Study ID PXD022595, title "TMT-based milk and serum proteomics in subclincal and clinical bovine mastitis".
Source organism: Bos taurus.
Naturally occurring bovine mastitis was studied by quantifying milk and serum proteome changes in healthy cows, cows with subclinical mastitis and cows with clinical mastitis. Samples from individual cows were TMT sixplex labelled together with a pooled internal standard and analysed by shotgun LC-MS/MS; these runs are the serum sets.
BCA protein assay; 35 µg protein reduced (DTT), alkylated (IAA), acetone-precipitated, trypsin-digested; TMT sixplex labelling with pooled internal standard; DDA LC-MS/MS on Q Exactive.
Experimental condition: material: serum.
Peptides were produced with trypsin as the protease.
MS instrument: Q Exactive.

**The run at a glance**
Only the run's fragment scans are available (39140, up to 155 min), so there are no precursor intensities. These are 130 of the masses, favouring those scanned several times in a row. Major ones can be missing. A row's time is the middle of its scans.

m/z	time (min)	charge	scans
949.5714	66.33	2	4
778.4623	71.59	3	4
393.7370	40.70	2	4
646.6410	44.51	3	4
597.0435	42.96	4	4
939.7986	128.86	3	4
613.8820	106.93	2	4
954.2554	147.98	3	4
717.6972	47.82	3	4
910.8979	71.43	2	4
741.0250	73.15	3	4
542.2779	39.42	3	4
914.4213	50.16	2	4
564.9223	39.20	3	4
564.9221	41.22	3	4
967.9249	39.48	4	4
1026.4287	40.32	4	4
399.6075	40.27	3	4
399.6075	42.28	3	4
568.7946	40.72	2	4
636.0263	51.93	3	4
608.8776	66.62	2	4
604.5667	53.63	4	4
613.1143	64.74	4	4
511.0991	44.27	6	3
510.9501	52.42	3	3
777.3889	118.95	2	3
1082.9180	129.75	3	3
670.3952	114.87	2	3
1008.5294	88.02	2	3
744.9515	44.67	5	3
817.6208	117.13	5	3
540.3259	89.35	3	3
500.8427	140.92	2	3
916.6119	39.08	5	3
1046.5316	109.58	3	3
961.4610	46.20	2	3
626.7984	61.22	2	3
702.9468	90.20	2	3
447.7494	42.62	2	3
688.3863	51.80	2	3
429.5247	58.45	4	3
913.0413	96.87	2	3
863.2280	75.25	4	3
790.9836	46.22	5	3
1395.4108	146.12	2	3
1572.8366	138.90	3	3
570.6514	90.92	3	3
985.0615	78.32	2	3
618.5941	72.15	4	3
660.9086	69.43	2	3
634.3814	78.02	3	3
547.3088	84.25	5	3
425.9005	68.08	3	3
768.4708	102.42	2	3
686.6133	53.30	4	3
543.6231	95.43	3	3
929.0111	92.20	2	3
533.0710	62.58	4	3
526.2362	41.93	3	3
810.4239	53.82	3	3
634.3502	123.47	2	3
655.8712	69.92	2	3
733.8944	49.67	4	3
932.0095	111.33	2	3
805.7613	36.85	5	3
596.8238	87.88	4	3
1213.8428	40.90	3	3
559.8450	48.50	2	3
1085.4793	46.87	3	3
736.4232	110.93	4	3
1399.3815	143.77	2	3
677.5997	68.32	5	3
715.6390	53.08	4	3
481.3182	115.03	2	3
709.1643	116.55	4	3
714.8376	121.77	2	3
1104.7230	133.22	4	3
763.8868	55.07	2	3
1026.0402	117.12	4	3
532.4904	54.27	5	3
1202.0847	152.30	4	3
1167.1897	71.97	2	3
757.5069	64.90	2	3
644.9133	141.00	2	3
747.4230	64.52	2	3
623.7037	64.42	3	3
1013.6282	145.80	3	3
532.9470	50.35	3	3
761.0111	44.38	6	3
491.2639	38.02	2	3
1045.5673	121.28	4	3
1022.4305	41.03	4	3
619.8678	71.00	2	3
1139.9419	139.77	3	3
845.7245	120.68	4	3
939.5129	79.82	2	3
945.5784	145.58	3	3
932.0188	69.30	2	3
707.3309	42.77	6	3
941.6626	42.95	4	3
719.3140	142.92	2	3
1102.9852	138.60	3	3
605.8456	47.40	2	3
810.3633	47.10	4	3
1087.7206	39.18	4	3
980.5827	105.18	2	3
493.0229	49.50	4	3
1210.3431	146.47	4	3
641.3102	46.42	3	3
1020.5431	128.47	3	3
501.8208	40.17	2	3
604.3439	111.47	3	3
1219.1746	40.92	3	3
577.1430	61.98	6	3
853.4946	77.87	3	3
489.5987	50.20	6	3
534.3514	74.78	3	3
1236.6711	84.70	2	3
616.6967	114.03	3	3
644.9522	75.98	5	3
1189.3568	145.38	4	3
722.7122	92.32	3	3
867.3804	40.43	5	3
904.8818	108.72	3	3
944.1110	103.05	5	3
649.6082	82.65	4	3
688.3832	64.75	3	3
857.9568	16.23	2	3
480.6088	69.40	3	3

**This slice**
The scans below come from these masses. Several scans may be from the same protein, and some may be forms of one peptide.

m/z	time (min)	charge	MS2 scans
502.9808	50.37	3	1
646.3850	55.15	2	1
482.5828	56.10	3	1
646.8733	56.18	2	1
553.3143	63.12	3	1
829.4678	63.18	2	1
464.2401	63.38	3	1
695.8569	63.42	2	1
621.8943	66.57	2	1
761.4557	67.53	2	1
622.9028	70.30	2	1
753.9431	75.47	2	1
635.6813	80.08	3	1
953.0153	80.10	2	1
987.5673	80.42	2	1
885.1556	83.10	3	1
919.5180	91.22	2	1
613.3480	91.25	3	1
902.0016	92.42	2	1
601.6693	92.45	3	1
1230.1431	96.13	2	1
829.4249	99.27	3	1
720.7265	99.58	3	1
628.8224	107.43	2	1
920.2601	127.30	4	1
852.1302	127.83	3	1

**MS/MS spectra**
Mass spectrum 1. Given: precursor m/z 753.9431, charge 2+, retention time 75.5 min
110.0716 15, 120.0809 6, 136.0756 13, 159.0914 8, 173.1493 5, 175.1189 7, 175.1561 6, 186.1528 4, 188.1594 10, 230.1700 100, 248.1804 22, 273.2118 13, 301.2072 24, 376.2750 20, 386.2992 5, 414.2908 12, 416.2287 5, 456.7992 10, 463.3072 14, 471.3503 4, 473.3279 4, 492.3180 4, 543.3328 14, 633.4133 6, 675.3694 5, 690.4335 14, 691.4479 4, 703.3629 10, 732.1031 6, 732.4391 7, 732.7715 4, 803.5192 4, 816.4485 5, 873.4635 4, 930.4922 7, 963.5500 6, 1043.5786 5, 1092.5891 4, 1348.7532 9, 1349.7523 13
What it could be:
- [TMT6plex]-LAEC[Carbamidomethyl]IGK[TMT6plex]TR at M+1 [0.90]
Matched peaks:
y1+	175.1189
whole tag	230.1700
a2+	386.2992
b2+	414.2908
b3+	543.3328
y3+	633.4133
a4+	675.3694
y4+	690.4335
b4+	703.3629
y5+	803.5192
b5+	816.4485
b6+	873.4635
y6+	963.5500
y7+	1092.5891

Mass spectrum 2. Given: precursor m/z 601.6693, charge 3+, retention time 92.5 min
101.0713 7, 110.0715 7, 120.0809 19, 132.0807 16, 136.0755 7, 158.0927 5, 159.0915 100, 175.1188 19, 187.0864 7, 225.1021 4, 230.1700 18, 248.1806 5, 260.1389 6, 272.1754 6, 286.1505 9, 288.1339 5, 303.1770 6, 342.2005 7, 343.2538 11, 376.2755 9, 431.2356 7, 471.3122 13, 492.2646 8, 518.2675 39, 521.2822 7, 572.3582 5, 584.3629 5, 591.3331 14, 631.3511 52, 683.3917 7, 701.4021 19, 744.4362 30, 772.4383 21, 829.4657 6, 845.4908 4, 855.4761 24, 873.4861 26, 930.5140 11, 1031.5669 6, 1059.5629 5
What it could be:
- [TMT6plex]-LQETATWLLSQQR [0.98]
Matched peaks:
imm. Q	101.0713
y1-NH3+	158.0927
imm. W	159.0915
y1+	175.1188
whole tag	230.1700
internal-TW-CO	260.1389
y2-NH3+	286.1505
internal-TW	288.1339
y2+	303.1770
b1+	343.2538
y3+	431.2356
b2+	471.3122
y4+	518.2675
a3+	572.3582
y5+	631.3511
b4-H2O+	683.3917
b4+	701.4021
y6+	744.4362
b5+	772.4383
a6+	845.4908
b6-H2O+	855.4761
b6+	873.4861
y7+	930.5140
y8+	1031.5669
b7+	1059.5629

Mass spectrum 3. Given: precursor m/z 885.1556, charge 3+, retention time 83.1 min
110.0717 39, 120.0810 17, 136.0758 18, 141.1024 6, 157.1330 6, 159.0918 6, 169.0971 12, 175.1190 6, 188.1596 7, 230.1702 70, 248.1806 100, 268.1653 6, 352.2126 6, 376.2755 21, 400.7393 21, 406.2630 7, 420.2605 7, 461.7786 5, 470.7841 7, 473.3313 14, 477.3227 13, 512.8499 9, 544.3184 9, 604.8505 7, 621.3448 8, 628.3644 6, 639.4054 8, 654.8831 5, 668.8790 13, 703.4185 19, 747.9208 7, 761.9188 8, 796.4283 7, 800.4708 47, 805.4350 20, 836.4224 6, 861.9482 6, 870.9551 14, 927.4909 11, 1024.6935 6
What it could be:
- [TMT6plex]-YLDK[TMT6plex]TEQWSMLPPETK[TMT6plex] [0.99]
Matched peaks:
imm. Y	136.0758
imm. W	159.0918
whole tag	230.1702
y4++	352.2126
y1+	376.2755
y5++	400.7393
y2+	477.3227
b6++	604.8505
b3+	621.3448
b7++	668.8790
y4+	703.4185
b8++	761.9188
b9-H2O++	796.4283
y5+	800.4708
b9++	805.4350
b10-H2O++	861.9482
b10++	870.9551
b11++	927.4909

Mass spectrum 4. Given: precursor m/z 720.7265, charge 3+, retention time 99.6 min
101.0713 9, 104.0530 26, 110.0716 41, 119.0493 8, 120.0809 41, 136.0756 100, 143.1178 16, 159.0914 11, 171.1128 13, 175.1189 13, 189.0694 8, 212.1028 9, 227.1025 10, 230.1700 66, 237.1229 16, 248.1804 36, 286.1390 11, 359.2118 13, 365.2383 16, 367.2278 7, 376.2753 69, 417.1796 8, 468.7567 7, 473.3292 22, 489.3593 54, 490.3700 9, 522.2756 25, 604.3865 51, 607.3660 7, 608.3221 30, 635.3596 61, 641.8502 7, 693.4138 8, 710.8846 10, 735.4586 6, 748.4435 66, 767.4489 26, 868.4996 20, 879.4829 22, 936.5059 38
What it could be:
- [TMT6plex]-EYLIMGLDGATYDLK[TMT6plex] [0.99]
Matched peaks:
imm. M	104.0530
imm. Y	136.0756
internal-GL-CO	143.1178
internal-GL	171.1128
internal-MG	189.0694
whole tag	230.1700
internal-GLD	286.1390
b1+	359.2118
y1+	376.2753
internal-MGLD	417.1796
y2+	489.3593
b2+	522.2756
y3+	604.3865
a3+	607.3660
b3+	635.3596
b4+	748.4435
y4+	767.4489
y5+	868.4996
b5+	879.4829
b6+	936.5059

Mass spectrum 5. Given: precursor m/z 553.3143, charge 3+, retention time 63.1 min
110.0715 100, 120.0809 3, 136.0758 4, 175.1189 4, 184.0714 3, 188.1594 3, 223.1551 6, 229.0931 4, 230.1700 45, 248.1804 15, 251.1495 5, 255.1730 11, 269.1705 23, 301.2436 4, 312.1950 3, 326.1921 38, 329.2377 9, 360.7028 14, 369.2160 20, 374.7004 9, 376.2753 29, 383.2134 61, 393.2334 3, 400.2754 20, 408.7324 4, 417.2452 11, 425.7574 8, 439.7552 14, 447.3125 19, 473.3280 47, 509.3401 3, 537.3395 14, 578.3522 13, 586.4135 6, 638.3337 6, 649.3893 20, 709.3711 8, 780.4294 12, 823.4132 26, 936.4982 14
What it could be:
- [TMT6plex]-VAHNNLMAMAK[TMT6plex] [0.99]
Matched peaks:
imm. H	110.0715
internal-NN	229.0931
whole tag	230.1700
b3++	269.1705
a1+	301.2436
b4++	326.1921
b1+	329.2377
b5-NH3++	374.7004
y1+	376.2753
b5++	383.2134
b2+	400.2754
b6++	439.7552
y2+	447.3125
a3+	509.3401
b3+	537.3395
y3+	578.3522
y4+	649.3893
y5+	780.4294

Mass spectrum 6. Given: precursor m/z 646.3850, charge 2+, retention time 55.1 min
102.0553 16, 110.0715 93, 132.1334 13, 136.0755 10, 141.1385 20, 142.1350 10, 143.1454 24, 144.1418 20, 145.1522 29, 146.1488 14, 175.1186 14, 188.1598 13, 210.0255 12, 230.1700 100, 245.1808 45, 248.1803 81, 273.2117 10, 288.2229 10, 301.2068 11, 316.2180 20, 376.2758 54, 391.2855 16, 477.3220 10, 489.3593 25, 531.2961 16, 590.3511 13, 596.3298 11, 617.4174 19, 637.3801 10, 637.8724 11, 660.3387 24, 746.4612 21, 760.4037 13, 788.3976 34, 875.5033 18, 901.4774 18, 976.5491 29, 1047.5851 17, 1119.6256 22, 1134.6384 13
What it could be:
- [TMT6plex]-TSQEGALK[TMT6plex] [0.75]
- none of these [0.25]
Matched peaks:
imm. E	102.0553
whole tag	230.1700
y1+	376.2758
y2+	489.3593
y4+	617.4174
p-H2O++	637.3801
p-NH3++	637.8724
y5+	746.4612

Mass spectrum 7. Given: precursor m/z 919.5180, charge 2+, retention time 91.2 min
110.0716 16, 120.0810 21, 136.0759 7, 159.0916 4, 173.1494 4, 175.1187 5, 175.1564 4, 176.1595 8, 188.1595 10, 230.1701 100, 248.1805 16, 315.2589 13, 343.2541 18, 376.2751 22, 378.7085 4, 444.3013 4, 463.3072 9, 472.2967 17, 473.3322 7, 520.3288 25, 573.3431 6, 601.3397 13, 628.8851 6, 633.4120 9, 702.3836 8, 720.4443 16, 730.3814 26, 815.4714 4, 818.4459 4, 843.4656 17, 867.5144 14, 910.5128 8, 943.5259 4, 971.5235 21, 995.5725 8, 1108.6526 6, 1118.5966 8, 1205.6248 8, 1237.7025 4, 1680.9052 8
What it could be:
- [TMT6plex]-LEEELQFSLGSK[TMT6plex] [0.99]
Matched peaks:
imm. F	120.0810
whole tag	230.1701
a1+	315.2589
b1+	343.2541
y1+	376.2751
a2+	444.3013
y2+	463.3072
b2+	472.2967
y3+	520.3288
a3+	573.3431
b3+	601.3397
y4+	633.4120
a4+	702.3836
y5+	720.4443
b4+	730.3814
a5+	815.4714
b5+	843.4656
y6+	867.5144
p-H2O++	910.5128
a6+	943.5259
b6+	971.5235
y7+	995.5725
y8+	1108.6526
b7+	1118.5966
b8+	1205.6248
y9+	1237.7025

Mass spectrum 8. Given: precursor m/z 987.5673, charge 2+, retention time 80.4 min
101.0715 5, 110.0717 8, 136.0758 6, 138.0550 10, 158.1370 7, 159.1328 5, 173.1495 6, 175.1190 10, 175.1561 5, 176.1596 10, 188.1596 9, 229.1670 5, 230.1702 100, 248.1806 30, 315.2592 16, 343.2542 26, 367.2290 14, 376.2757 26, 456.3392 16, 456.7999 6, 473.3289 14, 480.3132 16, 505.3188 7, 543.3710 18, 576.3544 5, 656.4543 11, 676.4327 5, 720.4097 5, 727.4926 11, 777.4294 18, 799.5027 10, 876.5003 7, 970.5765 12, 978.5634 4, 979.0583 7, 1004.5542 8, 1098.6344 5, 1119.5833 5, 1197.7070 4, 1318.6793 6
What it could be:
- [TMT6plex]-ILSLAQDQVGGSAEK[TMT6plex] [0.99]
Matched peaks:
imm. Q	101.0715
whole tag	230.1702
a1+	315.2592
b1+	343.2542
y1+	376.2757
b2+	456.3392
y2+	505.3188
b3+	543.3710
y3+	576.3544
b4+	656.4543
y5+	720.4097
b5+	727.4926
y6+	777.4294
y7+	876.5003
b7+	970.5765
p-H2O++	978.5634
p-NH3++	979.0583
y8+	1004.5542
b8+	1098.6344
y9+	1119.5833
b9+	1197.7070
y11+	1318.6793

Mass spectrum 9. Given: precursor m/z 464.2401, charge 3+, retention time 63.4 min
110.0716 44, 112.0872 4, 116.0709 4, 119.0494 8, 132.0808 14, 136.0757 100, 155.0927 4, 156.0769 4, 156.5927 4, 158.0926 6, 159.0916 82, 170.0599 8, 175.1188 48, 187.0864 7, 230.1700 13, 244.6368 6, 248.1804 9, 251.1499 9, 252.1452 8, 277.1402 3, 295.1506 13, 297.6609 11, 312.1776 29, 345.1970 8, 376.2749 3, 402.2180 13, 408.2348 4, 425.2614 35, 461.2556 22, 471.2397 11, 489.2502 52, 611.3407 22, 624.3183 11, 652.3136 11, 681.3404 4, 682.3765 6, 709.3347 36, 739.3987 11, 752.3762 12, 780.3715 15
What it could be:
- [TMT6plex]-DGSYGAWLHR [0.99]
Matched peaks:
imm. H	110.0716
imm. R-NH3	112.0872
imm. Y	136.0757
y2++	156.5927
y1-NH3+	158.0926
imm. W	159.0916
y1+	175.1188
whole tag	230.1700
internal-LH	251.1499
y2-NH3+	295.1506
y4-NH3++	297.6609
y2+	312.1776
b1+	345.1970
b2+	402.2180
y3-NH3+	408.2348
y3+	425.2614
a3+	461.2556
b3-H2O+	471.2397
b3+	489.2502
y4+	611.3407
a4+	624.3183
b4+	652.3136
a5+	681.3404
y5+	682.3765
b5+	709.3347
y6+	739.3987
a6+	752.3762
b6+	780.3715

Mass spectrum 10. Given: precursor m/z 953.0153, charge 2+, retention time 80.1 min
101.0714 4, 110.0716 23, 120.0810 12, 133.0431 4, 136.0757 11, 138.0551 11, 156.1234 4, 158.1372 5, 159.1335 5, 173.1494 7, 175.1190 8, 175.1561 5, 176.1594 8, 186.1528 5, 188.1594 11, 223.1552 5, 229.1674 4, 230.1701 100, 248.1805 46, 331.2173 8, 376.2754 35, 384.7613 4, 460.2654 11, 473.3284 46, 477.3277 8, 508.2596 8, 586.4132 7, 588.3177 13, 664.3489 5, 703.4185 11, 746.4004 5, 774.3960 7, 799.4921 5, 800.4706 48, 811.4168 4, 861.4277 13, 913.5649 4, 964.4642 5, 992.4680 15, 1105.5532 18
Against scan 3, this peptide measures about 748.43 Da lighter. Shared peaks include scan 3's y1+, y2+, y4+ and y5+.
What it could be:
- [TMT6plex]-TEQWSMLPPETK[TMT6plex] [0.99]
Matched peaks:
imm. Q	101.0714
whole tag	230.1701
b1+	331.2173
y1+	376.2754
y2+	477.3277
b3+	588.3177
y4+	703.4185
a4+	746.4004
b4+	774.3960
y5+	800.4706
b5+	861.4277
b6+	992.4680
b7+	1105.5532

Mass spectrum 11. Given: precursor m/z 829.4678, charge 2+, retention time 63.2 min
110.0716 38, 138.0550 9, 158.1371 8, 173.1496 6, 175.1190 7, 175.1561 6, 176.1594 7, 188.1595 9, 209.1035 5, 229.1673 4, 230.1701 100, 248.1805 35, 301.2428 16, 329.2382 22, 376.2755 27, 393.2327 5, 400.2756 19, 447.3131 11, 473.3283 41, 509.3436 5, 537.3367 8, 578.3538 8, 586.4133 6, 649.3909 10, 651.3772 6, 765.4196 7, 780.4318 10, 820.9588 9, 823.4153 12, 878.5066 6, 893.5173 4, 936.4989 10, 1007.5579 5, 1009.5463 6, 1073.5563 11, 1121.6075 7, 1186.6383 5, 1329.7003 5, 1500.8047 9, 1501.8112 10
Same neutral mass as scan 5, at another charge and at about the same time. Shared peaks include scan 5's b1+, b2+, b3+, y1+, y2+, y3+, y4+ and y5+.
What it could be:
- [TMT6plex]-VAHNNLMAMAK[TMT6plex] [0.99]
Matched peaks:
imm. H	110.0716
internal-AH	209.1035
whole tag	230.1701
a1+	301.2428
b1+	329.2382
y1+	376.2755
b2+	400.2756
y2+	447.3131
a3+	509.3436
b3+	537.3367
y3+	578.3538
y4+	649.3909
b4+	651.3772
b5+	765.4196
y5+	780.4318
p-NH3++	820.9588
b6+	878.5066
y6+	893.5173
y7+	1007.5579
b7+	1009.5463
y8+	1121.6075
y10+	1329.7003

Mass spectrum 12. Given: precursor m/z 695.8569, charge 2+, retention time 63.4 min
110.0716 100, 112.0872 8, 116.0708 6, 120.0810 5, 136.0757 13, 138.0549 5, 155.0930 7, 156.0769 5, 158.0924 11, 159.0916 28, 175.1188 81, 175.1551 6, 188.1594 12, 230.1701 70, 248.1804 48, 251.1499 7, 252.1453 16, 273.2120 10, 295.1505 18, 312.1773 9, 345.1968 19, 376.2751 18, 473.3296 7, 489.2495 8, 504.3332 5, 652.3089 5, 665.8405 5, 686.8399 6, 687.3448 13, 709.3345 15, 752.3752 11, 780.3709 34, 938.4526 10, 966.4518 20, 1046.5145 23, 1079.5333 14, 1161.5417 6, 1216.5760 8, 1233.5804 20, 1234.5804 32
Same neutral mass as scan 9, in a different charge state and at about the same time. The peaks in common include that scan's b1+, b3+, b4+, b5+, b6+, y1+ and y2+.
What it could be:
- [TMT6plex]-DGSYGAWLHR [0.99]
Matched peaks:
imm. H	110.0716
imm. R-NH3	112.0872
imm. Y	136.0757
y1-NH3+	158.0924
imm. W	159.0916
y1+	175.1188
whole tag	230.1701
internal-LH	251.1499
y2-NH3+	295.1505
y2+	312.1773
b1+	345.1968
b3+	489.2495
b4+	652.3089
p-NH3++	687.3448
b5+	709.3345
a6+	752.3752
b6+	780.3709
a7+	938.4526
b7+	966.4518
y9+	1046.5145
b8+	1079.5333

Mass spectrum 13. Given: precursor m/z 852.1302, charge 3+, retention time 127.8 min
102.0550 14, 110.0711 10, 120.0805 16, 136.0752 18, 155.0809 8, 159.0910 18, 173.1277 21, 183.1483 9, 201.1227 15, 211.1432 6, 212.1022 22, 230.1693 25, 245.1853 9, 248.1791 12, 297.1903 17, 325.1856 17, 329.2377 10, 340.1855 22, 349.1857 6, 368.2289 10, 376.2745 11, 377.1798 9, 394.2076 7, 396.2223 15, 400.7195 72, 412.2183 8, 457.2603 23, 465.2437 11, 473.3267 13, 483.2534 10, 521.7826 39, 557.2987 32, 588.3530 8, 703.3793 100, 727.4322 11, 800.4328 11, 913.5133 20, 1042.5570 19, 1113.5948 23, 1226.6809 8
What it could be:
- [TMT6plex]-VTASDPLEALGSEGALSPGGLASLL [0.90]
Matched peaks:
imm. E	102.0550
internal-PGG	212.1022
whole tag	230.1693
y2+	245.1853
internal-PGGL	325.1856
b1+	329.2377
internal-PLE	340.1855
internal-PGGLA	396.2223
a3+	473.3267
internal-PGGLAS	483.2534
b4+	588.3530
b5+	703.3793
y8+	727.4322
b6+	800.4328
b7+	913.5133
b8+	1042.5570
b9+	1113.5948
b10+	1226.6809

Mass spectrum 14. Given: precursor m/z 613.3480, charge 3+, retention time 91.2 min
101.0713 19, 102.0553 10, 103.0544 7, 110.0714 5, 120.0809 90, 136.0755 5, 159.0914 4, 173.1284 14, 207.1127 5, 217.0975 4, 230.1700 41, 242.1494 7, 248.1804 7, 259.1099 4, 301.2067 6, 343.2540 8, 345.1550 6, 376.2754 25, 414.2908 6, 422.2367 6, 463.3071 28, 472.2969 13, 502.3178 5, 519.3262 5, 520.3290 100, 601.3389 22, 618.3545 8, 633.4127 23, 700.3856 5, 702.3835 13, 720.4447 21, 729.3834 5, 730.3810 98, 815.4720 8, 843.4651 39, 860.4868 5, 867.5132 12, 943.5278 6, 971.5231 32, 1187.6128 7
The same neutral mass as scan 7, in a different charge state and at about the same time. The peaks in common include scan 7's b5+, b6+, y1+, y2+, y3+, y4+, y5+ and y6+.
What it could be:
- [TMT6plex]-LEEELQFSLGSK[TMT6plex] [0.99]
Matched peaks:
imm. Q	101.0713
imm. E	102.0553
imm. F	120.0809
whole tag	230.1700
internal-LQ	242.1494
b1+	343.2540
y1+	376.2754
y2+	463.3071
b2+	472.2969
y3-H2O+	502.3178
y3+	520.3290
b3+	601.3389
y4+	633.4127
a4+	702.3835
y5+	720.4447
b4+	730.3810
a5+	815.4720
b5+	843.4651
y6+	867.5132
a6+	943.5278
b6+	971.5231
b8-H2O+	1187.6128

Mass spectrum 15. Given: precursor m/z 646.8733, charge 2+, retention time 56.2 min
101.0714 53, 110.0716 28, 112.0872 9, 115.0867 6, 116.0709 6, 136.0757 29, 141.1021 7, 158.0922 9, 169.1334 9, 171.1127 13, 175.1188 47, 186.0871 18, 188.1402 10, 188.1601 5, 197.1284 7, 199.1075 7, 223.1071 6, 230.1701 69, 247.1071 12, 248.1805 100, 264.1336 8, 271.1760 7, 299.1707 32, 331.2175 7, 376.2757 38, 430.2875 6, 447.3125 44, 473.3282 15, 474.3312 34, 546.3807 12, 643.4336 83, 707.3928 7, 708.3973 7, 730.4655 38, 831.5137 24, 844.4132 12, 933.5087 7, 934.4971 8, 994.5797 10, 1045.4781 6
What it could be:
- LGQYTSPVAK[TMT6plex] [0.99]
Matched peaks:
imm. Q	101.0714
imm. Y	136.0757
b2+	171.1127
whole tag	230.1701
a3+	271.1760
b3+	299.1707
y1+	376.2757
y2-NH3+	430.2875
y2+	447.3125
y3+	546.3807
y4+	643.4336
y5+	730.4655
y6+	831.5137
y7+	994.5797

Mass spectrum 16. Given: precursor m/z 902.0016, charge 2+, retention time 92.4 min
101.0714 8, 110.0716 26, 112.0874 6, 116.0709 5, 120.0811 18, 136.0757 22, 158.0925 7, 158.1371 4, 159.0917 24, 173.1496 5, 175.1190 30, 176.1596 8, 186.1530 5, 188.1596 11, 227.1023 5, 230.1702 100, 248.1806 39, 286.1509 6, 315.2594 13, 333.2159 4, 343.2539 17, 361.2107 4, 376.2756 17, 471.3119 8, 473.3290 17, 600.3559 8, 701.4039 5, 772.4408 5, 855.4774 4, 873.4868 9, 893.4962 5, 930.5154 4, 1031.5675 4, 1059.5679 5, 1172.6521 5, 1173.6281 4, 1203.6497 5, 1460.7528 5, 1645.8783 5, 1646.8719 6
The same neutral mass as scan 2, in a different charge state and at about the same time. The peaks in common include scan 2's b2+, b4+, b5+, b6+, b7+, y1+, y7+ and y8+.
What it could be:
- [TMT6plex]-LQETATWLLSQQR [0.99]
Matched peaks:
imm. Q	101.0714
imm. R-NH3	112.0874
y1-NH3+	158.0925
imm. W	159.0917
y1+	175.1190
whole tag	230.1702
y2-NH3+	286.1509
a1+	315.2594
b1+	343.2539
b2+	471.3119
b3+	600.3559
b4+	701.4039
b5+	772.4408
b6-H2O+	855.4774
b6+	873.4868
p-NH3++	893.4962
y7+	930.5154
y8+	1031.5675
b7+	1059.5679
b8+	1172.6521
y10+	1203.6497
y12+	1460.7528

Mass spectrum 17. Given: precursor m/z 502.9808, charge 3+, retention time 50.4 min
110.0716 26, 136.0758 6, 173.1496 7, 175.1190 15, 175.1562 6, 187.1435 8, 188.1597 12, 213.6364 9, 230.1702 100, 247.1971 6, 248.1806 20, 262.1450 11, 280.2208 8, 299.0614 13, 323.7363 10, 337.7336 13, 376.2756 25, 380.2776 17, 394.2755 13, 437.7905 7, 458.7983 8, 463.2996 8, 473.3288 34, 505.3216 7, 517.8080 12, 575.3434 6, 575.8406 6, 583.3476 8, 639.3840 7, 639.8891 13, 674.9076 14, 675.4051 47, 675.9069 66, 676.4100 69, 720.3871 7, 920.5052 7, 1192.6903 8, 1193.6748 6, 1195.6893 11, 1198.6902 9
What it could be:
- [TMT6plex]-K[TMT6plex]SLSC[Carbamidomethyl]PK[TMT6plex] [0.99]
Matched peaks:
whole tag	230.1702
b2++	337.7336
y1+	376.2756
b3++	394.2755
b4++	437.7905
y2+	473.3288
b5++	517.8080
y4+	720.3871
y6+	920.5052

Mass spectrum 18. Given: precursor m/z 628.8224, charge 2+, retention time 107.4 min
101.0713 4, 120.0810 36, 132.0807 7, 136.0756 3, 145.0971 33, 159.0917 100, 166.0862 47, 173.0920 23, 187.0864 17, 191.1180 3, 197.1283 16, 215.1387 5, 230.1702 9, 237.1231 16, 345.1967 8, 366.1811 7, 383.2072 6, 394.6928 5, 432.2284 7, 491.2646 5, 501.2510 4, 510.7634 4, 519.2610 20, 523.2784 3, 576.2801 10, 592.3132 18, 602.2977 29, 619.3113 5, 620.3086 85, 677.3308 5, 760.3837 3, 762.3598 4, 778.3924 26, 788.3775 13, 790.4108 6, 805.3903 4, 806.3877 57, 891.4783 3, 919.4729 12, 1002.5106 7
What it could be:
- [TMT6plex]-DSSTWLTAF [0.99]
Matched peaks:
imm. F	120.0810
internal-TA-CO	145.0971
imm. W	159.0917
y1+	166.0862
internal-TA	173.0920
internal-LT-H2O	197.1283
internal-LT	215.1387
whole tag	230.1702
y2+	237.1231
b1+	345.1967
b2+	432.2284
a3+	491.2646
b3-H2O+	501.2510
b3+	519.2610
a4+	592.3132
b4-H2O+	602.2977
b4+	620.3086
a5+	778.3924
b5-H2O+	788.3775
b5+	806.3877
a6+	891.4783
b6+	919.4729
b7-H2O+	1002.5106

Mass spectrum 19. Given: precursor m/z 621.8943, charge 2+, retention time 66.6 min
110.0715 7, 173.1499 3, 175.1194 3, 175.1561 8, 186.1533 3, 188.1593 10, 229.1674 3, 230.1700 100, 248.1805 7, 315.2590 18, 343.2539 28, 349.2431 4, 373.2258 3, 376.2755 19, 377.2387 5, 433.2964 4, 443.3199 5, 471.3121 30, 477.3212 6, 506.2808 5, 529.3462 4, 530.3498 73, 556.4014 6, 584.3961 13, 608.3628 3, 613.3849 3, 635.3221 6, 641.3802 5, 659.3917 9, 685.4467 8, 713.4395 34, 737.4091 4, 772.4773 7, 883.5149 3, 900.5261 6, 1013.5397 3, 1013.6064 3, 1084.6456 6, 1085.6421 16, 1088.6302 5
What it could be:
- [TMT6plex]-LQLEPGK[TMT6plex] [0.99]
Matched peaks:
whole tag	230.1700
a1+	315.2590
b1+	343.2539
y1+	376.2755
y2+	433.2964
a2+	443.3199
b2+	471.3121
y3+	530.3498
a3+	556.4014
b3+	584.3961
p-NH3++	613.3849
y4-H2O+	641.3802
y4+	659.3917
a4+	685.4467
b4+	713.4395
y5+	772.4773
y6-NH3+	883.5149
y6+	900.5261

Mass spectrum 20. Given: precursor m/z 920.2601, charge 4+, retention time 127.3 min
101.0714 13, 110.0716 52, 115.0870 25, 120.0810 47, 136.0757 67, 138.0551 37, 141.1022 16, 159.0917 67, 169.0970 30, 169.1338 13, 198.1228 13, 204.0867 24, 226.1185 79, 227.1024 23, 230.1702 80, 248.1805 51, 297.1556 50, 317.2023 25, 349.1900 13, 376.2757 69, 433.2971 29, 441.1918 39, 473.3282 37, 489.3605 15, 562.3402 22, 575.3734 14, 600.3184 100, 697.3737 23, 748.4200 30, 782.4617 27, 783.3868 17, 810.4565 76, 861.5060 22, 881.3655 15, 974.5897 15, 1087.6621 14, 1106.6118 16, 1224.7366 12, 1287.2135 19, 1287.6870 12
What it could be:
- [TMT6plex]-SPADPIPQAPAMSIETTAYGLLHLLLWEGK[TMT6plex] [0.90]
Matched peaks:
imm. Q	101.0714
imm. H	110.0716
imm. Y	136.0757
internal-PA-CO	141.1022
imm. W	159.0917
internal-PA	169.0970
internal-PQ-CO	198.1228
internal-PQ	226.1185
whole tag	230.1702
internal-PQA	297.1556
b1+	317.2023
y1+	376.2757
y2+	433.2971
y3+	562.3402
b4+	600.3184
b5+	697.3737
y4+	748.4200
a6+	782.4617
b6+	810.4565
y5+	861.5060
y6+	974.5897
y7+	1087.6621
b9+	1106.6118
y8+	1224.7366

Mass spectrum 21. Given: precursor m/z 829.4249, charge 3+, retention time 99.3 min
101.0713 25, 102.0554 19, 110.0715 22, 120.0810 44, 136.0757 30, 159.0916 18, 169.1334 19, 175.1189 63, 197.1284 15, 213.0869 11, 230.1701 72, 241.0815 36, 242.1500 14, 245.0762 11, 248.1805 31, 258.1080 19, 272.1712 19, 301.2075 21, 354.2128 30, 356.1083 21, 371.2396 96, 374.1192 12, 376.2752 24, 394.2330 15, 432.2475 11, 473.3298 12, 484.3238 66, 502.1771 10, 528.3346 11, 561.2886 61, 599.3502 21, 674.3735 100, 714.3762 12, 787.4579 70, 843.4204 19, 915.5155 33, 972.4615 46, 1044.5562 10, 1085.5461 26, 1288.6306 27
What it could be:
- [TMT6plex]-AMELLQEEDLIEEDDIPVR [0.99]
Matched peaks:
imm. Q	101.0713
imm. E	102.0554
internal-PV-CO	169.1334
y1+	175.1189
internal-PV	197.1284
whole tag	230.1701
internal-LQ	242.1500
internal-ED	245.0762
internal-QE	258.1080
b1+	301.2075
y3-NH3+	354.2128
internal-EED-H2O	356.1083
y3+	371.2396
internal-EED	374.1192
b2+	432.2475
y4+	484.3238
internal-QEED	502.1771
b3+	561.2886
y5+	599.3502
b4+	674.3735
y6+	714.3762
b5+	787.4579
y7+	843.4204
b6+	915.5155
y8+	972.4615
b7+	1044.5562
y9+	1085.5461
b9+	1288.6306

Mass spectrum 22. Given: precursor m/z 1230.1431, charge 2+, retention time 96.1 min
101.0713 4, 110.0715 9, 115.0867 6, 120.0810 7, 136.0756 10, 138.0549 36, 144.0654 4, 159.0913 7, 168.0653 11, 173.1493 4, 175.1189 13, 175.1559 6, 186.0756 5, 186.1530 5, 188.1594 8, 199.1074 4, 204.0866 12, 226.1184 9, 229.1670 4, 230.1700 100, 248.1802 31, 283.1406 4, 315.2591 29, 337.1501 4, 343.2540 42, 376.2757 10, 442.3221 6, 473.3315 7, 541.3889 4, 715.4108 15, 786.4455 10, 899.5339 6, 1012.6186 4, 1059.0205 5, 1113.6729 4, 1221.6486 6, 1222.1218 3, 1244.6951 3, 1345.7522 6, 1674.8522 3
What it could be:
- [TMT6plex]-LPQGC[Carbamidomethyl]AEQ[Deamidated]TMTLLAPTLAASR [0.75]
- [TMT6plex]-LPQ[Deamidated]GC[Carbamidomethyl]AEQTMTLLAPTLAASR [0.15]
The fragments leave the site open.
Matched peaks, taking the likeliest candidate:
imm. Q	101.0713
y1+	175.1189
whole tag	230.1700
internal-PQG	283.1406
a1+	315.2591
b1+	343.2540
y7+	715.4108
y8+	786.4455
y9+	899.5339
y10+	1012.6186
y20++	1059.0205
y11+	1113.6729
y12+	1244.6951
y13+	1345.7522
y16+	1674.8522

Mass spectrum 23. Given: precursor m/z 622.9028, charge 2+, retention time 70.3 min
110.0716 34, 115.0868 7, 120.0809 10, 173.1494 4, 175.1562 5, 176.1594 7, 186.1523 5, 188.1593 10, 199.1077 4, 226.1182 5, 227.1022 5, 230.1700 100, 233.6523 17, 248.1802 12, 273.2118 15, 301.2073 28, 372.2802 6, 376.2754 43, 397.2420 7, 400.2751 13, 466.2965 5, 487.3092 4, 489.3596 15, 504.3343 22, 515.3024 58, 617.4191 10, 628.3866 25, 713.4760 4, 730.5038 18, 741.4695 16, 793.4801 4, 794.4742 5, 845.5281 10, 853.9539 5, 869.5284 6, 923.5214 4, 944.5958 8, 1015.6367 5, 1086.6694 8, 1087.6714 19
What it could be:
- [TMT6plex]-AVDLIQK[TMT6plex] [0.99]
Matched peaks:
whole tag	230.1700
a1+	273.2118
b1+	301.2073
a2+	372.2802
y1+	376.2754
b2+	400.2751
a3+	487.3092
y2+	504.3343
b3+	515.3024
y3+	617.4191
b4+	628.3866
y4-NH3+	713.4760
y4+	730.5038
b5+	741.4695
y5+	845.5281
b6+	869.5284
y6+	944.5958

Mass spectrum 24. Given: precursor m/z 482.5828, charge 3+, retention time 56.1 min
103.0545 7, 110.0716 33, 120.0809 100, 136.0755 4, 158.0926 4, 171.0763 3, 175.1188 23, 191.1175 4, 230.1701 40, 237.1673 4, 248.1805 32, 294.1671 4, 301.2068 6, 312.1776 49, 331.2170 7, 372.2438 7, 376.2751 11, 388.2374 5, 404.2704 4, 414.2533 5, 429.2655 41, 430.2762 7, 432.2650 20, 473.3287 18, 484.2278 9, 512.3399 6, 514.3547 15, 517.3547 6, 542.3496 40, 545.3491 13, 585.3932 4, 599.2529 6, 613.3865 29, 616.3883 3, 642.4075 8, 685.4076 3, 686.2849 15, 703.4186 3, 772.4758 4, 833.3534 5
What it could be:
- [TMT6plex]-AAGLAFSDGDHR [0.99]
Matched peaks:
imm. H	110.0716
imm. F	120.0809
y1-NH3+	158.0926
y1+	175.1188
whole tag	230.1701
y2-H2O+	294.1671
b1+	301.2068
y2+	312.1776
b2+	372.2438
b3+	429.2655
y4+	484.2278
a4+	514.3547
b4+	542.3496
a5+	585.3932
y5+	599.2529
b5+	613.3865
y6+	686.2849
y7+	833.3534

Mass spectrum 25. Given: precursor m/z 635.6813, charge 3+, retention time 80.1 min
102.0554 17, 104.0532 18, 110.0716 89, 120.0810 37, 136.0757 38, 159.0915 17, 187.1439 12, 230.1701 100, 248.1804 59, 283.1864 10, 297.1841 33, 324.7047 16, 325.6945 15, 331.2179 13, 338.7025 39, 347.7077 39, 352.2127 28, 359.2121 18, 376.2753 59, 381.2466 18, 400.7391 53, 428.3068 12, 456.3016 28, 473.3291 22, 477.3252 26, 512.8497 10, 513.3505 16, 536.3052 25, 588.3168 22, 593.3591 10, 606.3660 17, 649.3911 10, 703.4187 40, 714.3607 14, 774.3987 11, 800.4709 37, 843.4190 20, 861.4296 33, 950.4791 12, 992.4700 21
Same neutral mass as scan 10, in a different charge state and at about the same time. The peaks in common include that scan's b3+, b4+, b5+, b6+, y1+, y2+, y4+ and y5+.
What it could be:
- [TMT6plex]-TEQWSMLPPETK[TMT6plex] [0.90]
Matched peaks:
imm. E	102.0554
imm. M	104.0532
imm. W	159.0915
whole tag	230.1701
b1+	331.2179
y4++	352.2127
y1+	376.2753
y5++	400.7391
y2+	477.3252
b3+	588.3168
y3+	606.3660
y4+	703.4187
b4+	774.3987
y5+	800.4709
b5-H2O+	843.4190
b5+	861.4296
b6+	992.4700

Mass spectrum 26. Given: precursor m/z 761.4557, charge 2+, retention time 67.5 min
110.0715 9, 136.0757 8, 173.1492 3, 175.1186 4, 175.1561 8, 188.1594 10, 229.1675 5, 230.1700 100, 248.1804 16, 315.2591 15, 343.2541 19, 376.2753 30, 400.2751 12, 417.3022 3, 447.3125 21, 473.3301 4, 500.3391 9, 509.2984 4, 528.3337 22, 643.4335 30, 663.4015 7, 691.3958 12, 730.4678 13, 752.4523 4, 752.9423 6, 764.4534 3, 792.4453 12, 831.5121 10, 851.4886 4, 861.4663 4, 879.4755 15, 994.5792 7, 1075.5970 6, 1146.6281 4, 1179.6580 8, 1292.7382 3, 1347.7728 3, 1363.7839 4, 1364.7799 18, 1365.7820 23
Compared with scan 15, this peptide measures about 229.16 Da heavier. Recurring here: scan 15's y1+, y2+, y4+, y5+, y6+ and y7+. Shifted by that mass: scan 15's b2+ to 400.2751, b3+ to 528.3337.
What it could be:
- [TMT6plex]-LGQYTSPVAK[TMT6plex] [0.99]
Matched peaks:
imm. Y	136.0757
whole tag	230.1700
a1+	315.2591
b1+	343.2541
y1+	376.2753
b2+	400.2751
y2+	447.3125
a3+	500.3391
b3+	528.3337
y4+	643.4335
a4+	663.4015
b4+	691.3958
y5+	730.4678
p-H2O++	752.4523
p-NH3++	752.9423
a5+	764.4534
b5+	792.4453
y6+	831.5121
b6-H2O+	861.4663
b6+	879.4755
y7+	994.5792
b8+	1075.5970
b9+	1146.6281
y9+	1179.6580

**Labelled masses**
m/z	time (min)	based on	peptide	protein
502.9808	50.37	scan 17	[TMT6plex]-K[TMT6plex]SLSC[Carbamidomethyl]PK[TMT6plex]	C4
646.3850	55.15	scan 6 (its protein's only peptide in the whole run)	[TMT6plex]-TSQEGALK[TMT6plex] (uncertain)	MSANTD3, if the peptide is right (rests on one peptide)
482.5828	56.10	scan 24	[TMT6plex]-AAGLAFSDGDHR	C4
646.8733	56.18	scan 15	LGQYTSPVAK[TMT6plex]	C4
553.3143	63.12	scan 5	[TMT6plex]-VAHNNLMAMAK[TMT6plex]	C4
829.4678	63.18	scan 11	[TMT6plex]-VAHNNLMAMAK[TMT6plex]	C4
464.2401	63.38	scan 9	[TMT6plex]-DGSYGAWLHR	C4
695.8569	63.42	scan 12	[TMT6plex]-DGSYGAWLHR	C4
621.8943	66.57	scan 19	[TMT6plex]-LQLEPGK[TMT6plex]	C4
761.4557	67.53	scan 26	[TMT6plex]-LGQYTSPVAK[TMT6plex]	C4
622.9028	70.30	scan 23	[TMT6plex]-AVDLIQK[TMT6plex]	C4 (or a close relative)
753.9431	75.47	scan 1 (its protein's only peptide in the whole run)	[TMT6plex]-LAEC[Carbamidomethyl]IGK[TMT6plex]TR at M+1	MYCBP2 (rests on one peptide)
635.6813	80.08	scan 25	[TMT6plex]-TEQWSMLPPETK[TMT6plex]	C4
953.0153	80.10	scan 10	[TMT6plex]-TEQWSMLPPETK[TMT6plex]	C4
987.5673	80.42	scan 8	[TMT6plex]-ILSLAQDQVGGSAEK[TMT6plex]	C4
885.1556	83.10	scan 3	[TMT6plex]-YLDK[TMT6plex]TEQWSMLPPETK[TMT6plex]	C4
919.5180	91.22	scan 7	[TMT6plex]-LEEELQFSLGSK[TMT6plex]	C4
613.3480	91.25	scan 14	[TMT6plex]-LEEELQFSLGSK[TMT6plex]	C4
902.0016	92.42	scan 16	[TMT6plex]-LQETATWLLSQQR	C4
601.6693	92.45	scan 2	[TMT6plex]-LQETATWLLSQQR	C4
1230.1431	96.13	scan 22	[TMT6plex]-LPQGC[Carbamidomethyl]AEQ[Deamidated]TMTLLAPTLAASR (site uncertain)	C4
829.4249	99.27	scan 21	[TMT6plex]-AMELLQEEDLIEEDDIPVR	C4
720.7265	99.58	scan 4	[TMT6plex]-EYLIMGLDGATYDLK[TMT6plex]	C4
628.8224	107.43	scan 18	[TMT6plex]-DSSTWLTAF	C4
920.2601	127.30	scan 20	[TMT6plex]-SPADPIPQAPAMSIETTAYGLLHLLLWEGK[TMT6plex]	C4
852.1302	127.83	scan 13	[TMT6plex]-VTASDPLEALGSEGALSPGGLASLL	C4

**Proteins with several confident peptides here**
- Scans 2, 3, 4, 5, 7, 8, 9, 10, 11, 12, 13, 14, 15, 16, 17, 18, 19, 20, 21, 22, 23, 24, 25 and 26: 18 peptides of Complement C4 (C4, P01030). These scans cover residues 647-658, 663-669, 689-698, 755-773, 978-1002, 1004-1040, 1043-1049, 1061-1079, 1083-1110, 1209-1219, 1246-1275, 1351-1362 and 1672-1693 of its 1741 residues. 1 of the peptides could also come from a close relative.